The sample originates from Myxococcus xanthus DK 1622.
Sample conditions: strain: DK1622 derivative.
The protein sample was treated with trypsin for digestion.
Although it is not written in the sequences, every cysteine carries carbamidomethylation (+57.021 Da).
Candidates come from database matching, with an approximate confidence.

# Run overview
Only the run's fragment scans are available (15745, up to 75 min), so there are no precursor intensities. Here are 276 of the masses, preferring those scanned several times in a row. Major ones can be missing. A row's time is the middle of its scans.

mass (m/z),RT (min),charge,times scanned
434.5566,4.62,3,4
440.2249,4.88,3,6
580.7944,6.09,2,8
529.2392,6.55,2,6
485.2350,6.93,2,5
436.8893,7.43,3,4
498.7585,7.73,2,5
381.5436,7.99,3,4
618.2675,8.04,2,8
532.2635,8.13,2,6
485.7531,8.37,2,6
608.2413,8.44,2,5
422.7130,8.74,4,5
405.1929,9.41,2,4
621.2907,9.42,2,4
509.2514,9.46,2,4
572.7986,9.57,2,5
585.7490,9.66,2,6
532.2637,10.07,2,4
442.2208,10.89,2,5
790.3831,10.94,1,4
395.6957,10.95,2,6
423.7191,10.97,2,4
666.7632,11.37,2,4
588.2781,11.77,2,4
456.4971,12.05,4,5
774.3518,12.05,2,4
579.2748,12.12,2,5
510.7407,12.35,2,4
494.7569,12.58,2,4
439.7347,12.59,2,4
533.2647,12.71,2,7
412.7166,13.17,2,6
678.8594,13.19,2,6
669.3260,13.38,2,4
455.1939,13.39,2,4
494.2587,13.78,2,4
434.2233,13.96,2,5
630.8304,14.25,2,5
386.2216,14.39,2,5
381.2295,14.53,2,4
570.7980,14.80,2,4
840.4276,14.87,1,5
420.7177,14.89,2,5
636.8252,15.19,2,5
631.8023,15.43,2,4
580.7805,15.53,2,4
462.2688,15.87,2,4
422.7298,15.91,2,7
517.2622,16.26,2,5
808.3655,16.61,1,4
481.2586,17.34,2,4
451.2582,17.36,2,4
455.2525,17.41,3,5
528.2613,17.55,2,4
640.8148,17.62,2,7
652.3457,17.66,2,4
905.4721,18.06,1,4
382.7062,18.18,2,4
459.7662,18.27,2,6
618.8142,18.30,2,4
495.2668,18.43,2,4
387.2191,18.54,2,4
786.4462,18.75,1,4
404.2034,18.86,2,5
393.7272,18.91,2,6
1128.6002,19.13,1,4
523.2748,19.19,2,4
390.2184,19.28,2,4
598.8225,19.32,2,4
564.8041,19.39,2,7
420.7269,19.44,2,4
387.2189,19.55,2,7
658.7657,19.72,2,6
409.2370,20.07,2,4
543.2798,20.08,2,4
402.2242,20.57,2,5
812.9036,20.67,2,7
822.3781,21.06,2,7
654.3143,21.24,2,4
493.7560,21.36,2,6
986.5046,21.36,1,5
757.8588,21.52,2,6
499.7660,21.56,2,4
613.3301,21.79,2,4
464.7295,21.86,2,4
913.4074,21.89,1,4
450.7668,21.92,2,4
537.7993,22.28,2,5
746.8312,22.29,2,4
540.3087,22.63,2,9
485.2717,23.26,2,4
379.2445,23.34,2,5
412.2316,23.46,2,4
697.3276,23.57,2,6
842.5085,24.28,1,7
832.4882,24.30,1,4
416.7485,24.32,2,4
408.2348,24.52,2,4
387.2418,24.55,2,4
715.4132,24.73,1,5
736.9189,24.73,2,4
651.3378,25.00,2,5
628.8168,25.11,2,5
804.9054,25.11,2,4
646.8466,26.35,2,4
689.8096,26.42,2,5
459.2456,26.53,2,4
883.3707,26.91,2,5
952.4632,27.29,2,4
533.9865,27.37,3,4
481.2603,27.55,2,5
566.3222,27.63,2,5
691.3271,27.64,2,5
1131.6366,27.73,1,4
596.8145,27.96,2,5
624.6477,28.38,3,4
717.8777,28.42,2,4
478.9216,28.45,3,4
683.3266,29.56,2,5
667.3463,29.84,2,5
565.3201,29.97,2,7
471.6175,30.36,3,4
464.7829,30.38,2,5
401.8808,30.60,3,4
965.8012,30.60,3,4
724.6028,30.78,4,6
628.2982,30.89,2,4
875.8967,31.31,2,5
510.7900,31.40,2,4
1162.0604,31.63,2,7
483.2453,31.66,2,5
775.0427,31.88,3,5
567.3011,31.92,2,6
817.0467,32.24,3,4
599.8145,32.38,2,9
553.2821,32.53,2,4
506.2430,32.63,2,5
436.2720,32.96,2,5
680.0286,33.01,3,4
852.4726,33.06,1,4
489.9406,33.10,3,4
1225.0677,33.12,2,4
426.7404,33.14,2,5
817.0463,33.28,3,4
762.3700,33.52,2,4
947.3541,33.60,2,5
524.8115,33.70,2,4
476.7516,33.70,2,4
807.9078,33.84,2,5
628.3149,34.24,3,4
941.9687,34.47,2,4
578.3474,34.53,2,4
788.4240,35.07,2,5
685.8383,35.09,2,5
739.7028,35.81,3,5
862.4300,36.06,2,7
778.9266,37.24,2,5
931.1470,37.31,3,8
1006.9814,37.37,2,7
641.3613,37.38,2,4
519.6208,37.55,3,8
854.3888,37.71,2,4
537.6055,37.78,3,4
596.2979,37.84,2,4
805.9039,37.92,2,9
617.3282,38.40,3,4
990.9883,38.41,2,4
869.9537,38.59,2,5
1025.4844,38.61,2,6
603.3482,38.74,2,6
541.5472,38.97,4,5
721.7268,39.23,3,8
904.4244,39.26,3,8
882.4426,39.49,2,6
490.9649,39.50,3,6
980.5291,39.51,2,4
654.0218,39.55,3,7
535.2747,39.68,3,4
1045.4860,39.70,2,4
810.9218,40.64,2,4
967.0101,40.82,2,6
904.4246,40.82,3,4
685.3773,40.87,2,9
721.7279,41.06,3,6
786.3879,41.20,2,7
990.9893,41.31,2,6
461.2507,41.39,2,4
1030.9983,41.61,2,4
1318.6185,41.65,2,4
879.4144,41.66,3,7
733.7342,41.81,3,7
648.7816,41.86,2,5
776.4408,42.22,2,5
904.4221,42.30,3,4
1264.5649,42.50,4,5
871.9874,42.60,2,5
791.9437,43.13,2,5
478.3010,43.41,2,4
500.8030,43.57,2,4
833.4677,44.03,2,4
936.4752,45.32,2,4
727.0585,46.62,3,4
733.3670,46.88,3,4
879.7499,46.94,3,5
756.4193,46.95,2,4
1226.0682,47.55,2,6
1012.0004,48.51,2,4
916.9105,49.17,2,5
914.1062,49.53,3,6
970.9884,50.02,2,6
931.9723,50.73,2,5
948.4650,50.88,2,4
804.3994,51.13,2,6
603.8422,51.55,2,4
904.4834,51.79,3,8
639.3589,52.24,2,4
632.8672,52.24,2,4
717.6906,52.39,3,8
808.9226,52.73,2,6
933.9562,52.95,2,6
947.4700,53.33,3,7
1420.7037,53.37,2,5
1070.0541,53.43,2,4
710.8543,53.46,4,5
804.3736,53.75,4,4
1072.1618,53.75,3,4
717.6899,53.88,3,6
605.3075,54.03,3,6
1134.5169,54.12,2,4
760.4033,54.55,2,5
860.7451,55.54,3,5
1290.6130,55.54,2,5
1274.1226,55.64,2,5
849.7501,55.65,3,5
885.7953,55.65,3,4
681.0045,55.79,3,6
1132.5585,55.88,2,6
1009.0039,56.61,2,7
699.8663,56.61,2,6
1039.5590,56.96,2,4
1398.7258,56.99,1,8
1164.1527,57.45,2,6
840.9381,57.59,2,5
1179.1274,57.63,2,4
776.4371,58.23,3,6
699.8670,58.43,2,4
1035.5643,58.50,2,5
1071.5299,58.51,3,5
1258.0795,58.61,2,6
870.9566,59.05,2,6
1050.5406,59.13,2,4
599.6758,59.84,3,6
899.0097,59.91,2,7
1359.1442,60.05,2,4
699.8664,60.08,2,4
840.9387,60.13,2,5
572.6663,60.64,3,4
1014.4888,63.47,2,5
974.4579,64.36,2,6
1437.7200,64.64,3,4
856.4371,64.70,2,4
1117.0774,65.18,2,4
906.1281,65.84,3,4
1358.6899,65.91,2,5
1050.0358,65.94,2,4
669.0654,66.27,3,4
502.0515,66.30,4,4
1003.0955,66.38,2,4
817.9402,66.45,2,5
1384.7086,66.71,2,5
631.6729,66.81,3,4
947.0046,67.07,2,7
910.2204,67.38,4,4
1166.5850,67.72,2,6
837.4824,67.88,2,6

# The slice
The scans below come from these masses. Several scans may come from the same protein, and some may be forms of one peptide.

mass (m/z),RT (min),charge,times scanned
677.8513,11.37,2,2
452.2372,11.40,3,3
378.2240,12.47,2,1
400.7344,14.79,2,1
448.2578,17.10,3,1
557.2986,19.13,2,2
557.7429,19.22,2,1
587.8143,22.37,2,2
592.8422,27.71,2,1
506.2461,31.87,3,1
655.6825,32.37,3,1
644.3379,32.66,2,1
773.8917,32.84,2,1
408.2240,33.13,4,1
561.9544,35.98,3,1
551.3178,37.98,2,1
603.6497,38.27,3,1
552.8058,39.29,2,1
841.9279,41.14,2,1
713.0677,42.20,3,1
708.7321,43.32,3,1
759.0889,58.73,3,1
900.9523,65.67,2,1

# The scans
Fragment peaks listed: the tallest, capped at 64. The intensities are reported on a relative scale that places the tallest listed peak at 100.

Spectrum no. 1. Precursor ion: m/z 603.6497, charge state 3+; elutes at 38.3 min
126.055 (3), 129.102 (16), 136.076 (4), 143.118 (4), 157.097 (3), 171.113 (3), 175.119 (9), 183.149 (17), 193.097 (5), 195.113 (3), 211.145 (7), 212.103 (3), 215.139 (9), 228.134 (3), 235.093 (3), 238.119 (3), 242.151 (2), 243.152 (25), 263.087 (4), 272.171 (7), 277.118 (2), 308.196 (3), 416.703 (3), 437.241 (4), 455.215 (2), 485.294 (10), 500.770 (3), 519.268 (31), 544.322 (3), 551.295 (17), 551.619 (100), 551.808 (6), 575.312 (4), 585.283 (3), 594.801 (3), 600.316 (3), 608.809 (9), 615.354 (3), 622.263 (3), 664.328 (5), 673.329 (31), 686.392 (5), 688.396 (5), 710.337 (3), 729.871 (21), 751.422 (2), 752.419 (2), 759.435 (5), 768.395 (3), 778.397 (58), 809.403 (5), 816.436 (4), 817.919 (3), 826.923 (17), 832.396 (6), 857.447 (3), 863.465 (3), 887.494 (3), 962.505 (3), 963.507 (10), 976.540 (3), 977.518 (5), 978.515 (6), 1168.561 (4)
Candidates:
1) GVPPIEDTGVMLDGRPR [99%]
Peaks accounted for: 551.62 (y15 3+) | 778.40 (y14 2+) | 673.33 (y12 2+) | 519.27 (y14 3+) | 243.15 (y4 2+) | 729.87 (y13 2+) | 826.92 (y15 2+) | 183.15 (internal-PI-CO) | 551.30 (y10 2+) | 129.10 (a2) | 485.29 (y4) | 608.81 (y11 2+) | 175.12 (y1) | 272.17 (y2) | 211.15 (internal-PI) | 809.40 (b8) | 664.33 (y12-H2O 2+) | 437.24 (internal-PPIE) | 817.92 (b16 2+) | 157.10 (b2) | 600.32 (y5) | 195.11 (internal-PP) | 308.20 (internal-PPI) | 500.77 (y9 2+) | 455.22 (internal-PIED)

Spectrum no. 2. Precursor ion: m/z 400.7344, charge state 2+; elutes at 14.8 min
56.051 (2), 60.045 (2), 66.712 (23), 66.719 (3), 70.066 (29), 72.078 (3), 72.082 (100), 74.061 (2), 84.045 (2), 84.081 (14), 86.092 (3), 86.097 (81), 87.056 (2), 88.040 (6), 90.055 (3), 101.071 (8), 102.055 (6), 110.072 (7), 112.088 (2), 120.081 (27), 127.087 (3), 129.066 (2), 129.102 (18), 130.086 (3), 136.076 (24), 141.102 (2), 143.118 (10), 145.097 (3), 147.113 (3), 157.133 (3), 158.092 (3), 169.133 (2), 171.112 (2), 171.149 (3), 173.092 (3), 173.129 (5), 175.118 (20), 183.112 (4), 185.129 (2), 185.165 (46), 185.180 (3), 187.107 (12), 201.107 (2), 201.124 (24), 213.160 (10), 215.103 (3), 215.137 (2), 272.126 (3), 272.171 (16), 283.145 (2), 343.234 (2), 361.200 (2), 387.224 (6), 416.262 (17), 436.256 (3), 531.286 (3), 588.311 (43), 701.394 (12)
Candidates:
1) VLGDVAAR [99%]
Peaks accounted for: 72.08 (Imm-V) | 86.10 (Imm-L/I) | 185.17 (a2) | 588.31 (y6) | 175.12 (y1) | 416.26 (y4) | 701.39 (y7) | 187.11 (internal-DV-CO) | 143.12 (internal-LG-CO) | 213.16 (b2) | 88.04 (Imm-D) | 215.10 (internal-DV) | 158.09 (y1-NH3) | 531.29 (y5) | 272.13 (internal-GDV) | 171.11 (internal-LG) | 112.09 (Imm-R-NH3)

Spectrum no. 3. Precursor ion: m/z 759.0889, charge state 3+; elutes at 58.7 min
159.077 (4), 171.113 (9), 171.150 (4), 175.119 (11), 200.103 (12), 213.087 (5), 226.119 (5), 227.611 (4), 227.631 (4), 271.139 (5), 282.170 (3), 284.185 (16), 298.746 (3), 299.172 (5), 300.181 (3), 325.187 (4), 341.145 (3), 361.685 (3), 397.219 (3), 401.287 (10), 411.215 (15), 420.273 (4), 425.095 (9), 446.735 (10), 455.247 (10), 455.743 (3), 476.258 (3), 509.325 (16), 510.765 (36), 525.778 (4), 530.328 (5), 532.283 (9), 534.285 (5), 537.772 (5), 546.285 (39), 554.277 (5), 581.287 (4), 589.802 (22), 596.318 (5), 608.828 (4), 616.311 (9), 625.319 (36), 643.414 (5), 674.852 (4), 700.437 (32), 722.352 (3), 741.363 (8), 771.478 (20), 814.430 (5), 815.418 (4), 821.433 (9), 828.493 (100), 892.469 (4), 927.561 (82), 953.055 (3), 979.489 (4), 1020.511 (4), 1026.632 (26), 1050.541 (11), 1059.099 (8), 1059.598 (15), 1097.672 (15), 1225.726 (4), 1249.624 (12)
Candidates:
1) ASPDQRPQVAQAVVGAGLELLR [99%]
Peaks accounted for: 828.49 (y8) | 927.56 (y9) | 625.32 (b12 2+) | 700.44 (y6) | 1026.63 (y10) | 589.80 (b11 2+) | 771.48 (y7) | 1059.60 (y20 2+ 13C) | 1097.67 (y11) | 1249.62 (b12) | 200.10 (internal-AQ) | 175.12 (y1) | 1050.54 (b10) | 401.29 (y3) | 616.31 (b12-H2O 2+) | 171.11 (internal-VA) | 1059.10 (y20 2+) | 271.14 (internal-AQA) | 643.41 (y5) | 530.33 (y4) | 226.12 (internal-PQ) | 299.17 (internal-QVA) | 213.09 (internal-PD) | 159.08 (b2) | 674.85 (b13 2+) | 1225.73 (y12) | 325.19 (internal-PQV) | 525.78 (b10 2+) | 581.29 (b11-NH3 2+) | 979.49 (b9) | 953.06 (y18 2+) | 341.15 (internal-PDQ)

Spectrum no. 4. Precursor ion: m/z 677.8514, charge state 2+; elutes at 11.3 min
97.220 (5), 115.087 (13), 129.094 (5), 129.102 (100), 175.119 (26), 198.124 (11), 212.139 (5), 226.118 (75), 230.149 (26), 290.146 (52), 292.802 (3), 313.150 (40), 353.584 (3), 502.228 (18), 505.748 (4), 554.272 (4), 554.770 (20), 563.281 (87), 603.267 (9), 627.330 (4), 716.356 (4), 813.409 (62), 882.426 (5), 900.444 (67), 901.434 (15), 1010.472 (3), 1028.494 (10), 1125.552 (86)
Candidates:
1) TKPQSPLTPDDR [99%]
Peaks accounted for: 563.28 (y10 2+) | 1125.55 (y10) | 226.12 (internal-PQ) | 900.44 (y8) | 813.41 (y7) | 290.15 (y2) | 313.15 (internal-PQS) | 175.12 (y1) | 230.15 (b2) | 554.77 (y10-NH3 2+) | 502.23 (y4) | 198.12 (internal-PQ-CO) | 1028.49 (y9) | 603.27 (y5) | 882.43 (y8-H2O) | 212.14 (b2-H2O) | 627.33 (y11 2+) | 716.36 (y6) | 554.27 (y10-H2O 2+) | 505.75 (y9-H2O 2+)

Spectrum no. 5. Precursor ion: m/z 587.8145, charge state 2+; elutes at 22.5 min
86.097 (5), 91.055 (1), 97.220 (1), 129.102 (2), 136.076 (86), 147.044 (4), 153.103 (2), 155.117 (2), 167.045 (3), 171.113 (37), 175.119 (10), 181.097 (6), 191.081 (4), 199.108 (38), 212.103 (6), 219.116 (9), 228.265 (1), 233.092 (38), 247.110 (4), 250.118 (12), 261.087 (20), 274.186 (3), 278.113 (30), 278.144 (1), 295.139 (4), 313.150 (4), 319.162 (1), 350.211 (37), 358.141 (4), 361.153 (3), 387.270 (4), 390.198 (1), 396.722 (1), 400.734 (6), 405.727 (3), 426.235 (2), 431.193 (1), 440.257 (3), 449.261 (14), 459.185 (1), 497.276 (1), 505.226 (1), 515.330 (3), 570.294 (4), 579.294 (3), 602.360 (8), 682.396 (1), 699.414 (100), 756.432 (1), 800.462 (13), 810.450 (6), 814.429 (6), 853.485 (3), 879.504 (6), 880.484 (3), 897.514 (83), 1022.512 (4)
Candidates:
1) YNPTPSQIVR [99%]
Peaks accounted for: 699.41 (y6) | 136.08 (Imm-Y) | 897.51 (y8) | 199.11 (internal-PT) | 171.11 (internal-PT-CO) | 350.21 (y6 2+) | 278.11 (b2) | 261.09 (b2-NH3) | 449.26 (y8 2+) | 800.46 (y7) | 250.12 (a2) | 175.12 (y1) | 602.36 (y5) | 212.10 (internal-NP) | 879.50 (y8-H2O) | 181.10 (internal-PT-H2O) | 400.73 (y7 2+) | 86.10 (Imm-L/I) | 358.14 (b3-NH3) | 387.27 (y3) | 313.15 (internal-NPT) | 295.14 (internal-NPT-H2O) | 515.33 (y4) | 274.19 (y2) | 880.48 (y8-NH3) | 579.29 (precursor-NH3 2+) | 440.26 (y8-H2O 2+) | 426.24 (internal-PSQI) | 459.19 (b4-NH3) | 497.28 (y9-H2O 2+)

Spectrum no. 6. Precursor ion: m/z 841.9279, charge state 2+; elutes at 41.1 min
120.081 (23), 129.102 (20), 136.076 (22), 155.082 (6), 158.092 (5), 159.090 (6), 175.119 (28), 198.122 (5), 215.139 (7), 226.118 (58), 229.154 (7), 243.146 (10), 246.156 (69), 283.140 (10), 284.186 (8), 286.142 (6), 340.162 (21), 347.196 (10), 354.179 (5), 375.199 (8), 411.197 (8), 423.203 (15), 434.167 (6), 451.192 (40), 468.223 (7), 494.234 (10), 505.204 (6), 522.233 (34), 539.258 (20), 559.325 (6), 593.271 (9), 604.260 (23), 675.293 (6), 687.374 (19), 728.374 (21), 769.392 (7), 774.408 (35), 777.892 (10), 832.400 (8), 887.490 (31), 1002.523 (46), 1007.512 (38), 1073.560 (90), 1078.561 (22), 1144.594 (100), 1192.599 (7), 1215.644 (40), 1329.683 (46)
Candidates:
1) AGPQNAAADLSGALAEAR [99%]
Peaks accounted for: 1144.59 (y12) | 1073.56 (y11) | 246.16 (y2) | 226.12 (b3) | 1002.52 (y10) | 1329.68 (y14) | 1215.64 (y13) | 451.19 (b5-NH3) | 774.41 (y8) | 522.23 (b6-NH3) | 887.49 (y9) | 175.12 (y1) | 340.16 (internal-PQN) | 539.26 (b6) | 687.37 (y7) | 777.89 (y16 2+) | 283.14 (internal-GPQ) | 593.27 (b7-NH3) | 375.20 (y3) | 411.20 (internal-PQNA) | 468.22 (b5) | 769.39 (y16-NH3 2+) | 559.33 (y5) | 155.08 (internal-GP) | 158.09 (y1-NH3) | 198.12 (a3) | 354.18 (b4)

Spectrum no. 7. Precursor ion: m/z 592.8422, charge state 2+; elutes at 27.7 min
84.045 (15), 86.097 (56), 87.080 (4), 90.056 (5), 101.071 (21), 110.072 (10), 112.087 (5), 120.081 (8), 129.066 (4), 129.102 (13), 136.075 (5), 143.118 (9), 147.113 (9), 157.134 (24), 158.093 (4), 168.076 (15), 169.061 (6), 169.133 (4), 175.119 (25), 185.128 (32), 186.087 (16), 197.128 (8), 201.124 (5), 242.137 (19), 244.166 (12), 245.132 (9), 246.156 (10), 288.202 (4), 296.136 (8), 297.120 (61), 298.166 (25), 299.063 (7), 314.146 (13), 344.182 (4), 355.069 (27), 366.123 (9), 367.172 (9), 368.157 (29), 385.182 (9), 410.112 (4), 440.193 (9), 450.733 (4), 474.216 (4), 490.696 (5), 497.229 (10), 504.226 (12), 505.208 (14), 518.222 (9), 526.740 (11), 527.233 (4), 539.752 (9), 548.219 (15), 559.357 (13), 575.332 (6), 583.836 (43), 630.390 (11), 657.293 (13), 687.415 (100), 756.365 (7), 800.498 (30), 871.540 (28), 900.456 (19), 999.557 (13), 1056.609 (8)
Candidates:
1) QGQAIGAAVTLR [99%]
Peaks accounted for: 687.42 (y7) | 297.12 (b3-NH3) | 86.10 (Imm-L/I) | 583.84 (precursor-H2O 2+) | 185.13 (internal-AI) | 800.50 (y8) | 368.16 (b4-NH3) | 871.54 (y9) | 175.12 (y1) | 157.13 (internal-AI-CO) | 101.07 (a1) | 186.09 (b2) | 84.05 (Imm-Q-NH3) | 168.08 (b2-H2O) | 559.36 (y5) | 314.15 (b3) | 630.39 (y6) | 367.17 (b4-H2O) | 385.18 (b4) | 296.14 (b3-H2O) | 1056.61 (y11) | 169.06 (b2-NH3) | 112.09 (Imm-R-NH3) | 201.12 (internal-VT) | 129.07 (internal-GA) | 288.20 (y2) | 158.09 (a2)

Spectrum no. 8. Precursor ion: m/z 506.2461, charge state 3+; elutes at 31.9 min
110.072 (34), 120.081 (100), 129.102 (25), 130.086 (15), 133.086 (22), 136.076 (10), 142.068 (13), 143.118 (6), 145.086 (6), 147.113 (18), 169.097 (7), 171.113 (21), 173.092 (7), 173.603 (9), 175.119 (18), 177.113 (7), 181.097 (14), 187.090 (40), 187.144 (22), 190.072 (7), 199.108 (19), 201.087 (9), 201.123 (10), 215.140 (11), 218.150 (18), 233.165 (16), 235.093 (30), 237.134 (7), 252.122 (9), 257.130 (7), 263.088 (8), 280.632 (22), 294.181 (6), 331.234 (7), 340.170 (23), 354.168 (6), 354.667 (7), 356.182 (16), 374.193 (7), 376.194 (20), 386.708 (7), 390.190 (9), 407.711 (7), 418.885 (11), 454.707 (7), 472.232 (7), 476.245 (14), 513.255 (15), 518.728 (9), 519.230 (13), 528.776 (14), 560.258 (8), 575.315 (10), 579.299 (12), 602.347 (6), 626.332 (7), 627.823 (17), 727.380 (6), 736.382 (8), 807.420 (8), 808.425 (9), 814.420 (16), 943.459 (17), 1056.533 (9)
Candidates:
1) MMPTLESTLHSGGR [99%]
Peaks accounted for: 110.07 (Imm-H) | 235.09 (a2) | 376.19 (y4) | 175.12 (y1) | 627.82 (y12 2+) | 943.46 (y9) | 814.42 (y8) | 513.26 (y5) | 528.78 (y10 2+) | 579.30 (y11 2+) | 418.89 (y12 3+) | 1056.53 (y10) | 263.09 (b2) | 407.71 (y8 2+) | 257.13 (y5 2+) | 472.23 (y9 2+) | 626.33 (y6) | 145.09 (y3 2+) | 727.38 (y7)
Likely also present: HVHEGFAEEFLAK, 3+, precursor 505.25. Ions: 147.11 (y1) | 218.15 (y2) | 237.13 (b2) | 331.23 (y3) | 374.19 (b3) | 560.26 (b5) | 807.42 (y7)

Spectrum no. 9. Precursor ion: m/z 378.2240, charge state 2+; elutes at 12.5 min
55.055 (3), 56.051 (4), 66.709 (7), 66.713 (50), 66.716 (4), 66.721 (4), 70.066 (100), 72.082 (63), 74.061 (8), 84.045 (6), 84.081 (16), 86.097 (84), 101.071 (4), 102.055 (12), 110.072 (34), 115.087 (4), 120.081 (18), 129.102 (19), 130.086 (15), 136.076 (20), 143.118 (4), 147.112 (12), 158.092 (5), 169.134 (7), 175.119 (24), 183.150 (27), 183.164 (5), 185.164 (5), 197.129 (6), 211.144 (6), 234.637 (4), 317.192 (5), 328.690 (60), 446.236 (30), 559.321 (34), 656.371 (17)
Candidates:
1) VPLEAAR [99%]
Peaks accounted for: 70.07 (Imm-P) | 86.10 (Imm-L/I) | 72.08 (Imm-V) | 328.69 (y6 2+) | 559.32 (y5) | 446.24 (y4) | 183.15 (internal-PL-CO) | 175.12 (y1) | 656.37 (y6) | 102.06 (Imm-E) | 169.13 (a2) | 211.14 (internal-PL) | 84.05 (Imm-E-H2O) | 197.13 (b2) | 317.19 (y3) | 158.09 (y1-NH3)

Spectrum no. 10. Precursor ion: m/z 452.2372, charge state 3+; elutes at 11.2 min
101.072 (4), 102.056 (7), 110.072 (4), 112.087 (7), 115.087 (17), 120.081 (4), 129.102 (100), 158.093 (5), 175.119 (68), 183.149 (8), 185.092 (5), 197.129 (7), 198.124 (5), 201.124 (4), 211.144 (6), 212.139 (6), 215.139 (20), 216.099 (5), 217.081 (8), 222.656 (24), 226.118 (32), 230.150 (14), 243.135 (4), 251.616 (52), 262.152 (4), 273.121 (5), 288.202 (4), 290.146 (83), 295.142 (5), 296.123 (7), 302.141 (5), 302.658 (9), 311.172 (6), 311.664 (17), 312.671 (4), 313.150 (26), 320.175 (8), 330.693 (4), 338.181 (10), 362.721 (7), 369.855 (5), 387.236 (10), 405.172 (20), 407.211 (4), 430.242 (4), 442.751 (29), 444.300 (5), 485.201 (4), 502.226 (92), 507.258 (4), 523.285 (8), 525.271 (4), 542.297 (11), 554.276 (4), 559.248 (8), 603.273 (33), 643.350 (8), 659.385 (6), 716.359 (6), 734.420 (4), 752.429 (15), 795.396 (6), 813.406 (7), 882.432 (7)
Same neutral mass as scan 4, in a different charge state and at about the same time. Shared peaks include scan 4's b2, y1, y2, y4, y5, y6 and y7.
Candidates:
1) TKPQSPLTPDDR [98%]
Peaks accounted for: 502.23 (y4) | 290.15 (y2) | 175.12 (y1) | 251.62 (y4 2+) | 603.27 (y5) | 226.12 (internal-PQ) | 313.15 (internal-PQS) | 405.17 (y3) | 215.14 (internal-LT) | 311.66 (b6-NH3 2+) | 752.43 (b7) | 230.15 (b2) | 542.30 (b5) | 183.15 (internal-PL-CO) | 523.29 (internal-PQSPL) | 320.18 (b6 2+) | 197.13 (internal-LT-H2O) | 112.09 (Imm-R-NH3) | 882.43 (y8-H2O) | 813.41 (y7) | 212.14 (b2-H2O) | 795.40 (y7-H2O) | 211.14 (internal-PL) | 716.36 (y6) | 311.17 (b6-H2O 2+) | 185.09 (internal-SP) | 216.10 (internal-QS) | 302.14 (y5 2+) | 198.12 (internal-PQ-CO) | 158.09 (y1-NH3) | 273.12 (y2-NH3) | 295.14 (internal-PQS-H2O) | 554.28 (y10-H2O 2+) | 101.07 (Imm-Q) | 485.20 (y4-NH3) | 525.27 (b5-NH3) | 734.42 (b7-H2O) | 407.21 (y7 2+)

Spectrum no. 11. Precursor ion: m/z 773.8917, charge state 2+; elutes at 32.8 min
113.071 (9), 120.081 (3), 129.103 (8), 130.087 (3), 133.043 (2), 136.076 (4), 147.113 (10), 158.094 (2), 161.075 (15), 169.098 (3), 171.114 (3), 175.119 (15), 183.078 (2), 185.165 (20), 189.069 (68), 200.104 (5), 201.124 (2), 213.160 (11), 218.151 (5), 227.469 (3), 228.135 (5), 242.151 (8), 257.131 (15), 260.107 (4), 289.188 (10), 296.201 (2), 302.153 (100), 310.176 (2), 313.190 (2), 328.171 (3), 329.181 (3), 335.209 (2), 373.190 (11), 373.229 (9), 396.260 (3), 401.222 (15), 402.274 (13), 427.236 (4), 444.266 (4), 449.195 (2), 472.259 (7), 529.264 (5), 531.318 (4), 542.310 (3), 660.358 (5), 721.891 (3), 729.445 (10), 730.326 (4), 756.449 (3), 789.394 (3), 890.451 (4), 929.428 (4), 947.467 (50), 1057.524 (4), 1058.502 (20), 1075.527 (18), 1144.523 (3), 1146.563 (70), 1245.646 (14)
Candidates:
1) GMLVAQGTEEELAAK [99%]
Peaks accounted for: 302.15 (b3) | 1146.56 (y11) | 189.07 (b2) | 947.47 (y9) | 1058.50 (y10-NH3) | 185.17 (internal-LV-CO) | 1075.53 (y10) | 161.08 (a2) | 401.22 (b4) | 1245.65 (y12) | 402.27 (y4) | 213.16 (internal-LV) | 289.19 (y3) | 147.11 (y1) | 373.23 (a4) | 129.10 (y1-H2O) | 472.26 (b5) | 660.36 (y6) | 529.26 (y10-H2O 2+) | 200.10 (internal-AQ) | 218.15 (y2) | 531.32 (y5) | 1057.52 (y10-H2O) | 444.27 (a5) | 890.45 (y8) | 130.09 (y1-NH3) | 789.39 (y7) | 171.11 (internal-VA) | 201.12 (y2-NH3)

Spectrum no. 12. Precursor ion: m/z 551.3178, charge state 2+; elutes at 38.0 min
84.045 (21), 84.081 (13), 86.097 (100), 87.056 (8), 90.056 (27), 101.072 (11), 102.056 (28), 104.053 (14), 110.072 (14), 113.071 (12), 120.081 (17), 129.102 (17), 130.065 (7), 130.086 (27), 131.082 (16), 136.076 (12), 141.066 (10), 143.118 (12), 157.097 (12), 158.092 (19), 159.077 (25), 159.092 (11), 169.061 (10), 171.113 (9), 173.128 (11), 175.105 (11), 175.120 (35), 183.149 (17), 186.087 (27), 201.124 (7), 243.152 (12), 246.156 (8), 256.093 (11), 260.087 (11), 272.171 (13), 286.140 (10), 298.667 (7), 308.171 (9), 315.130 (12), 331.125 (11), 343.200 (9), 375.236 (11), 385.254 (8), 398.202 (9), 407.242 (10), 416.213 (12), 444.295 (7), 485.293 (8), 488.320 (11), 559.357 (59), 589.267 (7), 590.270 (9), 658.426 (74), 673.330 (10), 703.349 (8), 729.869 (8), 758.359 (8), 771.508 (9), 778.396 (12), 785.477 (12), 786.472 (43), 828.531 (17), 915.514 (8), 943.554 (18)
Candidates:
1) ASDGLVALTVR [99%]
Peaks accounted for: 86.10 (Imm-L/I) | 658.43 (y6) | 559.36 (y5) | 175.12 (y1) | 159.08 (b2) | 158.09 (y1-NH3) | 943.55 (y9) | 828.53 (y8) | 131.08 (a2) | 143.12 (internal-GL-CO) | 256.09 (b3-H2O) | 375.24 (y3) | 260.09 (internal-SDG) | 331.13 (b4) | 488.32 (y4) | 173.13 (internal-TV-CO) | 286.14 (internal-DGL) | 141.07 (b2-H2O) | 771.51 (y7) | 171.11 (internal-GL) | 201.12 (internal-TV)

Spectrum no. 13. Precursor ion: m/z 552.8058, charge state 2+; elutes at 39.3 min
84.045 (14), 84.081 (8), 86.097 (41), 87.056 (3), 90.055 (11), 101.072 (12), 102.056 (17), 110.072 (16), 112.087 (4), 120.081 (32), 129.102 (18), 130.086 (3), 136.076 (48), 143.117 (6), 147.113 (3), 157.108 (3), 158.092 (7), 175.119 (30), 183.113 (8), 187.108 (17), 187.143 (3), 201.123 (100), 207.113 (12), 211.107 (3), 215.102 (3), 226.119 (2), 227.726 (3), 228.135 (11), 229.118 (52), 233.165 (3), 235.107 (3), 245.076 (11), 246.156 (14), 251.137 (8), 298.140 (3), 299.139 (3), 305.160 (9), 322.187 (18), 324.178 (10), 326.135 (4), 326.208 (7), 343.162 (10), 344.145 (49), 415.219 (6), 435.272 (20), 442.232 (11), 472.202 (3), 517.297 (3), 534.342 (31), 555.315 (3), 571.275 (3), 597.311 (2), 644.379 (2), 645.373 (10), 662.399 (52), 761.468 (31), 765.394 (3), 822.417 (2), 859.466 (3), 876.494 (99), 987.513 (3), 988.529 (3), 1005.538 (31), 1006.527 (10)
Candidates:
1) VEDVQVIFR [99%]
Peaks accounted for: 201.12 (a2) | 876.49 (y7) | 662.40 (y5) | 229.12 (b2) | 344.15 (b3) | 86.10 (Imm-L/I) | 120.08 (Imm-F) | 1005.54 (y8) | 761.47 (y6) | 534.34 (y4) | 175.12 (y1) | 435.27 (y3) | 322.19 (y2) | 102.06 (Imm-E) | 187.11 (internal-DV-CO) | 84.05 (Imm-E-H2O) | 101.07 (Imm-Q) | 228.14 (internal-VQ) | 442.23 (internal-DVQV) | 245.08 (internal-ED) | 343.16 (internal-DVQ) | 645.37 (y5-NH3) | 305.16 (y2-NH3) | 158.09 (y1-NH3) | 326.14 (b3-H2O) | 112.09 (Imm-R-NH3) | 472.20 (internal-EDVQ) | 157.11 (y1-H2O) | 211.11 (b2-H2O) | 215.10 (internal-DV) | 859.47 (y7-NH3) | 571.28 (b5)

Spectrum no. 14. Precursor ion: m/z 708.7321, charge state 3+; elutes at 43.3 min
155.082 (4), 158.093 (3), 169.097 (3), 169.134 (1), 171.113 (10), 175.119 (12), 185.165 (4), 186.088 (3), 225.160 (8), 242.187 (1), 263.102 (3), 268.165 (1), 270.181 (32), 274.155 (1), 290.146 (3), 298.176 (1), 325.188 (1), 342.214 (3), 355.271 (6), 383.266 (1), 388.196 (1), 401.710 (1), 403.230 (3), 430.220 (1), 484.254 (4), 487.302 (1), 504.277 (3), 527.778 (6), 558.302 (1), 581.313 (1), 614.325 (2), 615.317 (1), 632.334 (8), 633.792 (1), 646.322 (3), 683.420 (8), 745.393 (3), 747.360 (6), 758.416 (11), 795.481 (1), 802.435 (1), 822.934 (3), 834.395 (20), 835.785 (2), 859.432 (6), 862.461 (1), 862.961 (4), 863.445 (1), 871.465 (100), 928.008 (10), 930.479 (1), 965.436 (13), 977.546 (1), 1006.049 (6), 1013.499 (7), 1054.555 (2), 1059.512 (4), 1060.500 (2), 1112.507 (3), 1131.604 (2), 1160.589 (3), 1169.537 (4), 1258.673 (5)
Candidates:
1) LGVIPETRPSVYEPVQIAR [90%]
Peaks accounted for: 871.47 (y15 2+) | 270.18 (b3) | 175.12 (y1) | 758.42 (y13 2+) | 928.01 (y16 2+) | 171.11 (b2) | 683.42 (y6) | 1006.05 (y18 2+) | 355.27 (a4) | 1258.67 (y11) | 862.96 (y15-NH3 2+) | 484.25 (internal-PETR) | 158.09 (y1-NH3) | 342.21 (y6 2+) | 822.93 (y14 2+) | 862.46 (y15-H2O 2+) | 977.55 (y17 2+) | 242.19 (a3) | 487.30 (y4) | 581.31 (y10 2+) | 325.19 (internal-PVQ) | 383.27 (b4)

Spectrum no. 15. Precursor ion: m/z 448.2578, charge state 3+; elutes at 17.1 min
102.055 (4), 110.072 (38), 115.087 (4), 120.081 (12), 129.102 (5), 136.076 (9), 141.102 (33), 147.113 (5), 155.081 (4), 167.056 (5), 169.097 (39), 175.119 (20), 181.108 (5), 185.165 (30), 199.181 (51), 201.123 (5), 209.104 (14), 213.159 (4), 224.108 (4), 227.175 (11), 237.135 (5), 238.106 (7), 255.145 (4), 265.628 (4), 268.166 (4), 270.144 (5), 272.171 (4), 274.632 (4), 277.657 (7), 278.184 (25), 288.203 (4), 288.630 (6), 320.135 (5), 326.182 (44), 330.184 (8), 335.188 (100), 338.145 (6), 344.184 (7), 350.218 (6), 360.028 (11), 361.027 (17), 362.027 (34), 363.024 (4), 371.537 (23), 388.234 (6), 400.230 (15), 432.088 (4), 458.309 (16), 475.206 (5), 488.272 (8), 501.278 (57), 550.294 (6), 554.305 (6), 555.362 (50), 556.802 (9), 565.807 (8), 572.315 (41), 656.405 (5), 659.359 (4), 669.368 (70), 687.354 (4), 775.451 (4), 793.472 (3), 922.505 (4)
Candidates:
1) LVHAEHTPGLLR [99%]
Peaks accounted for: 555.36 (y5) | 110.07 (Imm-H) | 185.17 (a2) | 278.18 (y5 2+) | 175.12 (y1) | 458.31 (y4) | 556.80 (y10-H2O 2+) | 488.27 (y9-H2O 2+) | 565.81 (y10 2+) | 344.18 (b6 2+) | 388.23 (y7-H2O 2+) | 338.15 (internal-HAE) | 350.22 (b3) | 550.29 (b5) | 320.14 (internal-HAE-H2O) | 656.41 (y6) | 475.21 (internal-HAEH) | 102.06 (Imm-E) | 213.16 (b2) | 268.17 (internal-PGL) | 922.51 (y8) | 687.35 (b6) | 659.36 (a6) | 775.45 (y7-H2O) | 288.20 (y2) | 793.47 (y7)

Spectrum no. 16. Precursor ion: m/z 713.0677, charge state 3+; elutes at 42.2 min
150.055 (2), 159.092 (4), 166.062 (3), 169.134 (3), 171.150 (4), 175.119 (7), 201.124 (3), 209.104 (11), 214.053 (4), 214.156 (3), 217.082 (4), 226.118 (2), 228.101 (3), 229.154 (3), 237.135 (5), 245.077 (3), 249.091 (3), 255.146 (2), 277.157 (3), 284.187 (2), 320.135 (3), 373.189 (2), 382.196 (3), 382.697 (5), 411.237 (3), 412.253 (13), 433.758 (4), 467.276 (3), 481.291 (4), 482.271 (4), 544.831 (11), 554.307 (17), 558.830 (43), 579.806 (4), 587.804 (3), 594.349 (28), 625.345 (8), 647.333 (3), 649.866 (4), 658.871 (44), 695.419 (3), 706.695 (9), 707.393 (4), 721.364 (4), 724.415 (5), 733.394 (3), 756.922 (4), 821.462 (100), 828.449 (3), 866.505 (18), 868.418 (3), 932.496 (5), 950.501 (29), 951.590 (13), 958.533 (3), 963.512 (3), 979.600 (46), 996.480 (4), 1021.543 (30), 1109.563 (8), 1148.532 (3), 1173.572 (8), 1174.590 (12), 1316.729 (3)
Candidates:
1) RPLDTLLGLHAEPVAPGAGPR [98%]
Peaks accounted for: 821.46 (y9) | 979.60 (b9) | 658.87 (b12 2+) | 558.83 (b10 2+) | 1021.54 (y11) | 950.50 (y10) | 594.35 (b11 2+) | 866.51 (b8) | 554.31 (y6) | 209.10 (internal-HA) | 625.35 (y7) | 175.12 (y1) | 237.14 (b2-NH3) | 724.42 (y8) | 932.50 (y10-H2O) | 707.39 (b13 2+) | 433.76 (b8 2+) | 482.27 (b4) | 481.29 (b9-H2O 2+) | 756.92 (b14 2+) | 579.81 (y12 2+) | 649.87 (b12-H2O 2+) | 217.08 (internal-DT) | 411.24 (y9 2+) | 1316.73 (b12) | 828.45 (y17 2+) | 226.12 (internal-APG) | 255.15 (y2-NH3)

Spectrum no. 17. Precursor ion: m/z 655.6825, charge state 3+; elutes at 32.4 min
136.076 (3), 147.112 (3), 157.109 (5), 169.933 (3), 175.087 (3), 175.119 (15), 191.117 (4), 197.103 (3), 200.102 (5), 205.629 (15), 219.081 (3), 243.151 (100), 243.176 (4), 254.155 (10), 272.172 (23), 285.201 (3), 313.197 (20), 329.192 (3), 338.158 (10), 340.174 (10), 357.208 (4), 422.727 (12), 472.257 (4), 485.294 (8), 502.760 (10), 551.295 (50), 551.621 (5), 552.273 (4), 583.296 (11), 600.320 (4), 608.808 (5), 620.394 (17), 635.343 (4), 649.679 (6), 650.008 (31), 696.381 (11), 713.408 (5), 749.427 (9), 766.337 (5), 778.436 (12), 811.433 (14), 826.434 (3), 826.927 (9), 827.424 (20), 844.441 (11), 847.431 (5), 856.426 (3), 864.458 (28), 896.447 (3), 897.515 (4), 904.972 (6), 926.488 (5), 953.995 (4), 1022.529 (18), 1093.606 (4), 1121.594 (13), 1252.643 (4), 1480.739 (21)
Compared with scan 1, this peptide measures about 156.10 Da heavier. The peaks in common include scan 1's y2, y4, y4 2+, y5, y10 2+, y11 2+, y15 2+ and y15 3+. Shifted by that mass: scan 1's b2 to 313.20 (b3 here).
Candidates:
1) RGVPPIEDTGVMLDGRPR [99%]
Peaks accounted for: 243.15 (y4 2+) | 551.30 (y10 2+) | 650.01 (precursor-NH3 3+) | 864.46 (b8) | 272.17 (y2) | 1480.74 (b14) | 827.42 (y7-NH3) | 313.20 (b3) | 1022.53 (b10) | 620.39 (b6) | 175.12 (y1) | 205.63 (b4 2+) | 1121.59 (b11) | 422.73 (y7 2+) | 696.38 (y6-NH3) | 583.30 (y5-NH3) | 844.44 (y7) | 502.76 (b10-H2O 2+) | 254.16 (b5 2+) | 749.43 (b7) | 826.93 (y15 2+) | 485.29 (y4) | 649.68 (precursor-H2O 3+) | 904.97 (y17 2+) | 608.81 (y11 2+) | 157.11 (y1-H2O) | 551.62 (y15 3+) | 847.43 (b16 2+) | 713.41 (y6) | 926.49 (y8-NH3) | 600.32 (y5) | 357.21 (y6 2+) | 1252.64 (b12) | 472.26 (y8 2+) | 1093.61 (a11) | 896.45 (y17-NH3 2+) | 826.43 (y7-H2O) | 197.10 (b2-NH3) | 285.20 (a3)

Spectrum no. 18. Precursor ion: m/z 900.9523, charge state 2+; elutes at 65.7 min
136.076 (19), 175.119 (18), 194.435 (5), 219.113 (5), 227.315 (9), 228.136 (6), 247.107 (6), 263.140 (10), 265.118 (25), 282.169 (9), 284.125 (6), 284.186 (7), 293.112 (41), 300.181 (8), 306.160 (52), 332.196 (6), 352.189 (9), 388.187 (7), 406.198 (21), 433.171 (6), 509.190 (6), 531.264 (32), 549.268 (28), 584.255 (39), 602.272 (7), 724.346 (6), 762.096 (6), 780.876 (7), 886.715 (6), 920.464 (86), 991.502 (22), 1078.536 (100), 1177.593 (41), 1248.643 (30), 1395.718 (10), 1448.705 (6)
Candidates:
1) EYLFAVSAPVGFVDMR [99%]
Peaks accounted for: 1078.54 (y10) | 920.46 (y8) | 306.16 (y2) | 293.11 (b2) | 531.26 (y10-NH3 2+) | 1248.64 (y12) | 265.12 (a2) | 991.50 (y9) | 406.20 (b3) | 136.08 (Imm-Y) | 175.12 (y1) | 1395.72 (y13) | 388.19 (b3-H2O) | 724.35 (y6) | 332.20 (internal-LFA) | 219.11 (internal-FA)

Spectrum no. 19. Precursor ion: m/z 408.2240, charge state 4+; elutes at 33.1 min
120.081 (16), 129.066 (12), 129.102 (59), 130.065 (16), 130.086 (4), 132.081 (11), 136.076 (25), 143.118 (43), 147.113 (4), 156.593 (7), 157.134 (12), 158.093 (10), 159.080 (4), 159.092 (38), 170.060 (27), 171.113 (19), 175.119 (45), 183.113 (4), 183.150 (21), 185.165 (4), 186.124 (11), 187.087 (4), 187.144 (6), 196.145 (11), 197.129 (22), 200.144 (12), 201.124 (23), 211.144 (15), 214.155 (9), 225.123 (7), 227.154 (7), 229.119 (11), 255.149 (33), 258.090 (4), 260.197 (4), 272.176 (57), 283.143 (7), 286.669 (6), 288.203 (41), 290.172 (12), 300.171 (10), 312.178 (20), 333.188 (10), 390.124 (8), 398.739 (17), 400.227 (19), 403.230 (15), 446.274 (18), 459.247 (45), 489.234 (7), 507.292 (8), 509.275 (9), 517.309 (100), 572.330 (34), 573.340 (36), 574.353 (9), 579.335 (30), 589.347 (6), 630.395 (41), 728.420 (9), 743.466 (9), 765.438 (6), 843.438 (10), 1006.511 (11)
Candidates:
1) VEGKPLYDGVIFHR [99%]
Peaks accounted for: 175.12 (y1) | 459.25 (y3) | 572.33 (y4) | 136.08 (Imm-Y) | 201.12 (a2) | 312.18 (y2) | 120.08 (Imm-F) | 229.12 (b2) | 1006.51 (y8) | 158.09 (y1-NH3) | 728.42 (y6) | 156.59 (y2 2+) | 489.23 (internal-PLYD) | 286.67 (y4 2+)
Likely also present: WLAISAR, 2+, precursor 408.74. Ions: 300.17 (b2) | 333.19 (y3) | 446.27 (y4) | 517.31 (y5) | 630.40 (y6)

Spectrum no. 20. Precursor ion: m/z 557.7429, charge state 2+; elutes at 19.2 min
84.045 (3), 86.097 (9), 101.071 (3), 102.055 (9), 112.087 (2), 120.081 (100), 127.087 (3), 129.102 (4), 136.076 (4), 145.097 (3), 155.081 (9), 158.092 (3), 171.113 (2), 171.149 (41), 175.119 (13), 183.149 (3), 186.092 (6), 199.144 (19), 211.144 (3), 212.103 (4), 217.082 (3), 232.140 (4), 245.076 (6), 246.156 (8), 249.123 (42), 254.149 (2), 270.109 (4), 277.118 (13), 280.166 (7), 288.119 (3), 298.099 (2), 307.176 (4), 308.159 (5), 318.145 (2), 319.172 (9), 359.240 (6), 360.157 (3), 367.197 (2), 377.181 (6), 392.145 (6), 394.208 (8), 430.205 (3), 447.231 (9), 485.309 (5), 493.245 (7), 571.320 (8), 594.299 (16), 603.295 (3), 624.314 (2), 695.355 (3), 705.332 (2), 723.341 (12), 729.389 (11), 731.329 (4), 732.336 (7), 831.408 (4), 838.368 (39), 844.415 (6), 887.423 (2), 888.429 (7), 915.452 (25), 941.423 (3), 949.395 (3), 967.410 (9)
Candidates:
1) FEDEFQSGR [99%]
Peaks accounted for: 120.08 (Imm-F) | 249.12 (a2) | 838.37 (y7) | 594.30 (y5) | 175.12 (y1) | 277.12 (b2) | 723.34 (y6) | 319.17 (y3) | 447.23 (y4) | 967.41 (y8) | 102.06 (Imm-E) | 392.15 (b3) | 245.08 (internal-ED) | 232.14 (y2) | 949.40 (y8-H2O) | 430.21 (y4-NH3) | 158.09 (y1-NH3) | 84.05 (Imm-E-H2O) | 101.07 (Imm-Q) | 217.08 (internal-ED-CO) | 112.09 (Imm-R-NH3) | 705.33 (y6-H2O)
Likely also present: VVADGTPDALR, 2+, precursor 557.30. Ions: 199.14 (b2) | 359.24 (y3) | 571.32 (y5) | 729.39 (y7) | 844.42 (y8) | 915.45 (y9)

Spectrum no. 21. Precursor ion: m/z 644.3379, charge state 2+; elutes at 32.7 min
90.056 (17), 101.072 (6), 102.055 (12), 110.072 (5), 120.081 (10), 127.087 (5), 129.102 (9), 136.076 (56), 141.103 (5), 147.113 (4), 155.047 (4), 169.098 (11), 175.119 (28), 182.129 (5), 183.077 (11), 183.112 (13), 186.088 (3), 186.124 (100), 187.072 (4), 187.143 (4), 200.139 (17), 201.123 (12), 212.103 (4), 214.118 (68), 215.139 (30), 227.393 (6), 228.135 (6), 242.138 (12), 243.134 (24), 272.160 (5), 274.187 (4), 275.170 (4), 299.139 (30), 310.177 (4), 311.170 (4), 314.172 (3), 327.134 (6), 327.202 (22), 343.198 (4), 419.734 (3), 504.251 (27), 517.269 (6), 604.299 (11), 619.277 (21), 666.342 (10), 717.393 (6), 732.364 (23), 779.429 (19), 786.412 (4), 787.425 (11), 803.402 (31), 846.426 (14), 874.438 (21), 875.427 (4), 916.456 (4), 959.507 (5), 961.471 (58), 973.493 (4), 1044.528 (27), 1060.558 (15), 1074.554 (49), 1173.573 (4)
Candidates:
1) NVLSAALDSQNR [99%]
Peaks accounted for: 186.12 (a2) | 214.12 (b2) | 961.47 (y9) | 1074.55 (y10) | 803.40 (y7) | 175.12 (y1) | 504.25 (y4) | 732.36 (y6) | 327.20 (b3) | 874.44 (y8) | 619.28 (y5) | 183.11 (internal-LS-H2O) | 201.12 (internal-LS) | 101.07 (Imm-Q) | 272.16 (internal-LSA) | 343.20 (internal-LSAA) | 310.18 (b3-NH3)

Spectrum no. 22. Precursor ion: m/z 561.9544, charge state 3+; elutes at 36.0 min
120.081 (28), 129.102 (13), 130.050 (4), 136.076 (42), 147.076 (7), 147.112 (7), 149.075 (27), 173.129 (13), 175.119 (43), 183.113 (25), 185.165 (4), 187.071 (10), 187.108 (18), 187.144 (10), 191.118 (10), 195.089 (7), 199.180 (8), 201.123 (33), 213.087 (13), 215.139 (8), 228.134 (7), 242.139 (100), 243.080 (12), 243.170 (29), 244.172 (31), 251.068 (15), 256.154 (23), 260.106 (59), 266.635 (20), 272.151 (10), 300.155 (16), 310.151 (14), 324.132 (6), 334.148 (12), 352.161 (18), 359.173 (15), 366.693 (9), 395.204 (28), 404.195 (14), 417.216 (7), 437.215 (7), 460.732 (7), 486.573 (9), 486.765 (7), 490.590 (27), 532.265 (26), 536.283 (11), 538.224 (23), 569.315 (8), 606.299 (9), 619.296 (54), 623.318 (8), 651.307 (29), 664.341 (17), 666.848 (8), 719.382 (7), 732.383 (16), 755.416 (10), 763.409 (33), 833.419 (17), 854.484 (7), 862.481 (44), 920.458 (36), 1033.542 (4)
Candidates:
1) DVHGELISTLSHGYR [99%]
Peaks accounted for: 619.30 (y5) | 175.12 (y1) | 136.08 (Imm-Y) | 920.46 (y8) | 651.31 (b6) | 395.20 (y3) | 490.59 (y13 3+) | 532.27 (y4) | 538.22 (b5) | 266.64 (y4 2+) | 187.11 (a2) | 352.16 (b3) | 833.42 (y7) | 732.38 (y6) | 300.16 (internal-GEL) | 310.15 (y5 2+) | 334.15 (b3-H2O) | 366.69 (y6 2+) | 666.85 (y12 2+) | 623.32 (a6) | 437.22 (internal-HGEL) | 417.22 (y7 2+) | 460.73 (y8 2+) | 324.13 (internal-HGE) | 1033.54 (y9)

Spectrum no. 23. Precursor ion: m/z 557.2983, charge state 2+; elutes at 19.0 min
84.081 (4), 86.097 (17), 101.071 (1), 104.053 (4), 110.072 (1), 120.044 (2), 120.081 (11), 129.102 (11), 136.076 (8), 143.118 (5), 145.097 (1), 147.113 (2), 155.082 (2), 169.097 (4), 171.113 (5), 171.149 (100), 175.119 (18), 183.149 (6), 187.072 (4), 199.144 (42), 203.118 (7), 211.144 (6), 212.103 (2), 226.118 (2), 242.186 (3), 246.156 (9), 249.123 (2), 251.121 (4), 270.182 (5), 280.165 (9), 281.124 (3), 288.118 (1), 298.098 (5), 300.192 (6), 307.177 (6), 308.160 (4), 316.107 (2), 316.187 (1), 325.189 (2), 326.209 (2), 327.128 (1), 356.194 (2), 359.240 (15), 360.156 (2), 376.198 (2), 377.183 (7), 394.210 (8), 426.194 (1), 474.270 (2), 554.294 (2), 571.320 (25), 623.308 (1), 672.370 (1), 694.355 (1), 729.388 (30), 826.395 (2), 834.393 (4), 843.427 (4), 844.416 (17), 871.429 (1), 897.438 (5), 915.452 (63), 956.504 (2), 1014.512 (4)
Candidates:
1) VVADGTPDALR [99%]
Peaks accounted for: 171.15 (a2) | 915.45 (y9) | 199.14 (b2) | 729.39 (y7) | 571.32 (y5) | 175.12 (y1) | 844.42 (y8) | 86.10 (Imm-L/I) | 359.24 (y3) | 897.44 (y9-H2O) | 143.12 (internal-VA-CO) | 270.18 (b3) | 171.11 (internal-VA) | 187.07 (internal-AD) | 242.19 (a3) | 554.29 (y5-NH3) | 474.27 (y4) | 356.19 (y7-H2O 2+) | 826.40 (b9) | 672.37 (y6)

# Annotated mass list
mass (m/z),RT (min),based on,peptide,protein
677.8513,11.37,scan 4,TKPQSPLTPDDR,Membrane protein (Q1D4W4)
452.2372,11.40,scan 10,TKPQSPLTPDDR,Membrane protein (Q1D4W4)
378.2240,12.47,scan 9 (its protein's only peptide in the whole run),VPLEAAR,leuS (rests on one peptide)
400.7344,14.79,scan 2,VLGDVAAR,Cobalt-zinc-cadmium resistance protein (Q1DDM7)
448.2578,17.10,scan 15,LVHAEHTPGLLR,Rieske domain-containing protein (Q1CWA3)
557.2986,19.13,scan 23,VVADGTPDALR,natA
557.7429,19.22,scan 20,FEDEFQSGR,Peptidyl-prolyl cis-trans isomerase (Q1DD37)
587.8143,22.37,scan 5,YNPTPSQIVR,Membrane protein (Q1D4W4)
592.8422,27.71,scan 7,QGQAIGAAVTLR,rplE
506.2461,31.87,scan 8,MMPTLESTLHSGGR,Lipoprotein (Q1DAB2)
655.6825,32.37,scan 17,RGVPPIEDTGVMLDGRPR,Membrane protein (Q1D4W4)
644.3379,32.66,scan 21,NVLSAALDSQNR,Lipoprotein (Q1DAB2)
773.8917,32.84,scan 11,GMLVAQGTEEELAAK,"ABC transporter, ATP-binding protein (Q1DC24)"
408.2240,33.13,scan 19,VEGKPLYDGVIFHR,Peptidyl-prolyl cis-trans isomerase (Q1DD37)
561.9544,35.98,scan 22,DVHGELISTLSHGYR,"ABC transporter, ATP-binding protein (Q1DC24)"
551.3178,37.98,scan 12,ASDGLVALTVR,"ABC transporter, ATP-binding protein (Q1DC24)"
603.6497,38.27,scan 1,GVPPIEDTGVMLDGRPR,Membrane protein (Q1D4W4)
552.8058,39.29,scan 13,VEDVQVIFR,Lipoprotein (Q1DAB2)
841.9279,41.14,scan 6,AGPQNAAADLSGALAEAR,Prepilin-type N-terminal cleavage/methylation domain protein (Q1DCJ7)
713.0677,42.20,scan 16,RPLDTLLGLHAEPVAPGAGPR,Rieske domain-containing protein (Q1CWA3)
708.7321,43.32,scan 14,LGVIPETRPSVYEPVQIAR,"Aminotransferase, class II (Q1D5Z3)"
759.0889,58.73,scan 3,ASPDQRPQVAQAVVGAGLELLR,"ABC transporter, ATP-binding protein (Q1DC24)"
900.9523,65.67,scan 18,EYLFAVSAPVGFVDMR,Prepilin-type N-terminal cleavage/methylation domain protein (Q1DCJ7)

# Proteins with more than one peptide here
- Scans 1, 4, 5, 10 and 17: 4 peptides of Membrane protein (MXAN_4134, Q1D4W4). These scans cover residues 232-243, 248-265 and 450-459 of its 532 residues.
- Scans 3, 11, 12 and 22: 4 peptides of ABC transporter, ATP-binding protein (MXAN_1547, Q1DC24). These scans cover residues 124-138, 207-221 and 254-286 of its 309 residues.
- Scans 6 and 18: 2 peptides of Prepilin-type N-terminal cleavage/methylation domain protein (MXAN_1369, Q1DCJ7). These scans cover residues 39-56 and 217-232 of its 235 residues.
- Scans 8, 13 and 21: 3 peptides of Lipoprotein (MXAN_2188, Q1DAB2). These scans cover residues 261-283 and 350-361 of its 502 residues.
- Scans 15 and 16: 2 peptides of Rieske domain-containing protein (MXAN_7207, Q1CWA3). These scans cover residues 93-104 and 125-145 of its 232 residues.
- Scans 19 and 20: 2 peptides of Peptidyl-prolyl cis-trans isomerase (MXAN_1176, Q1DD37). These scans cover residues 119-132 and 156-164 of its 248 residues.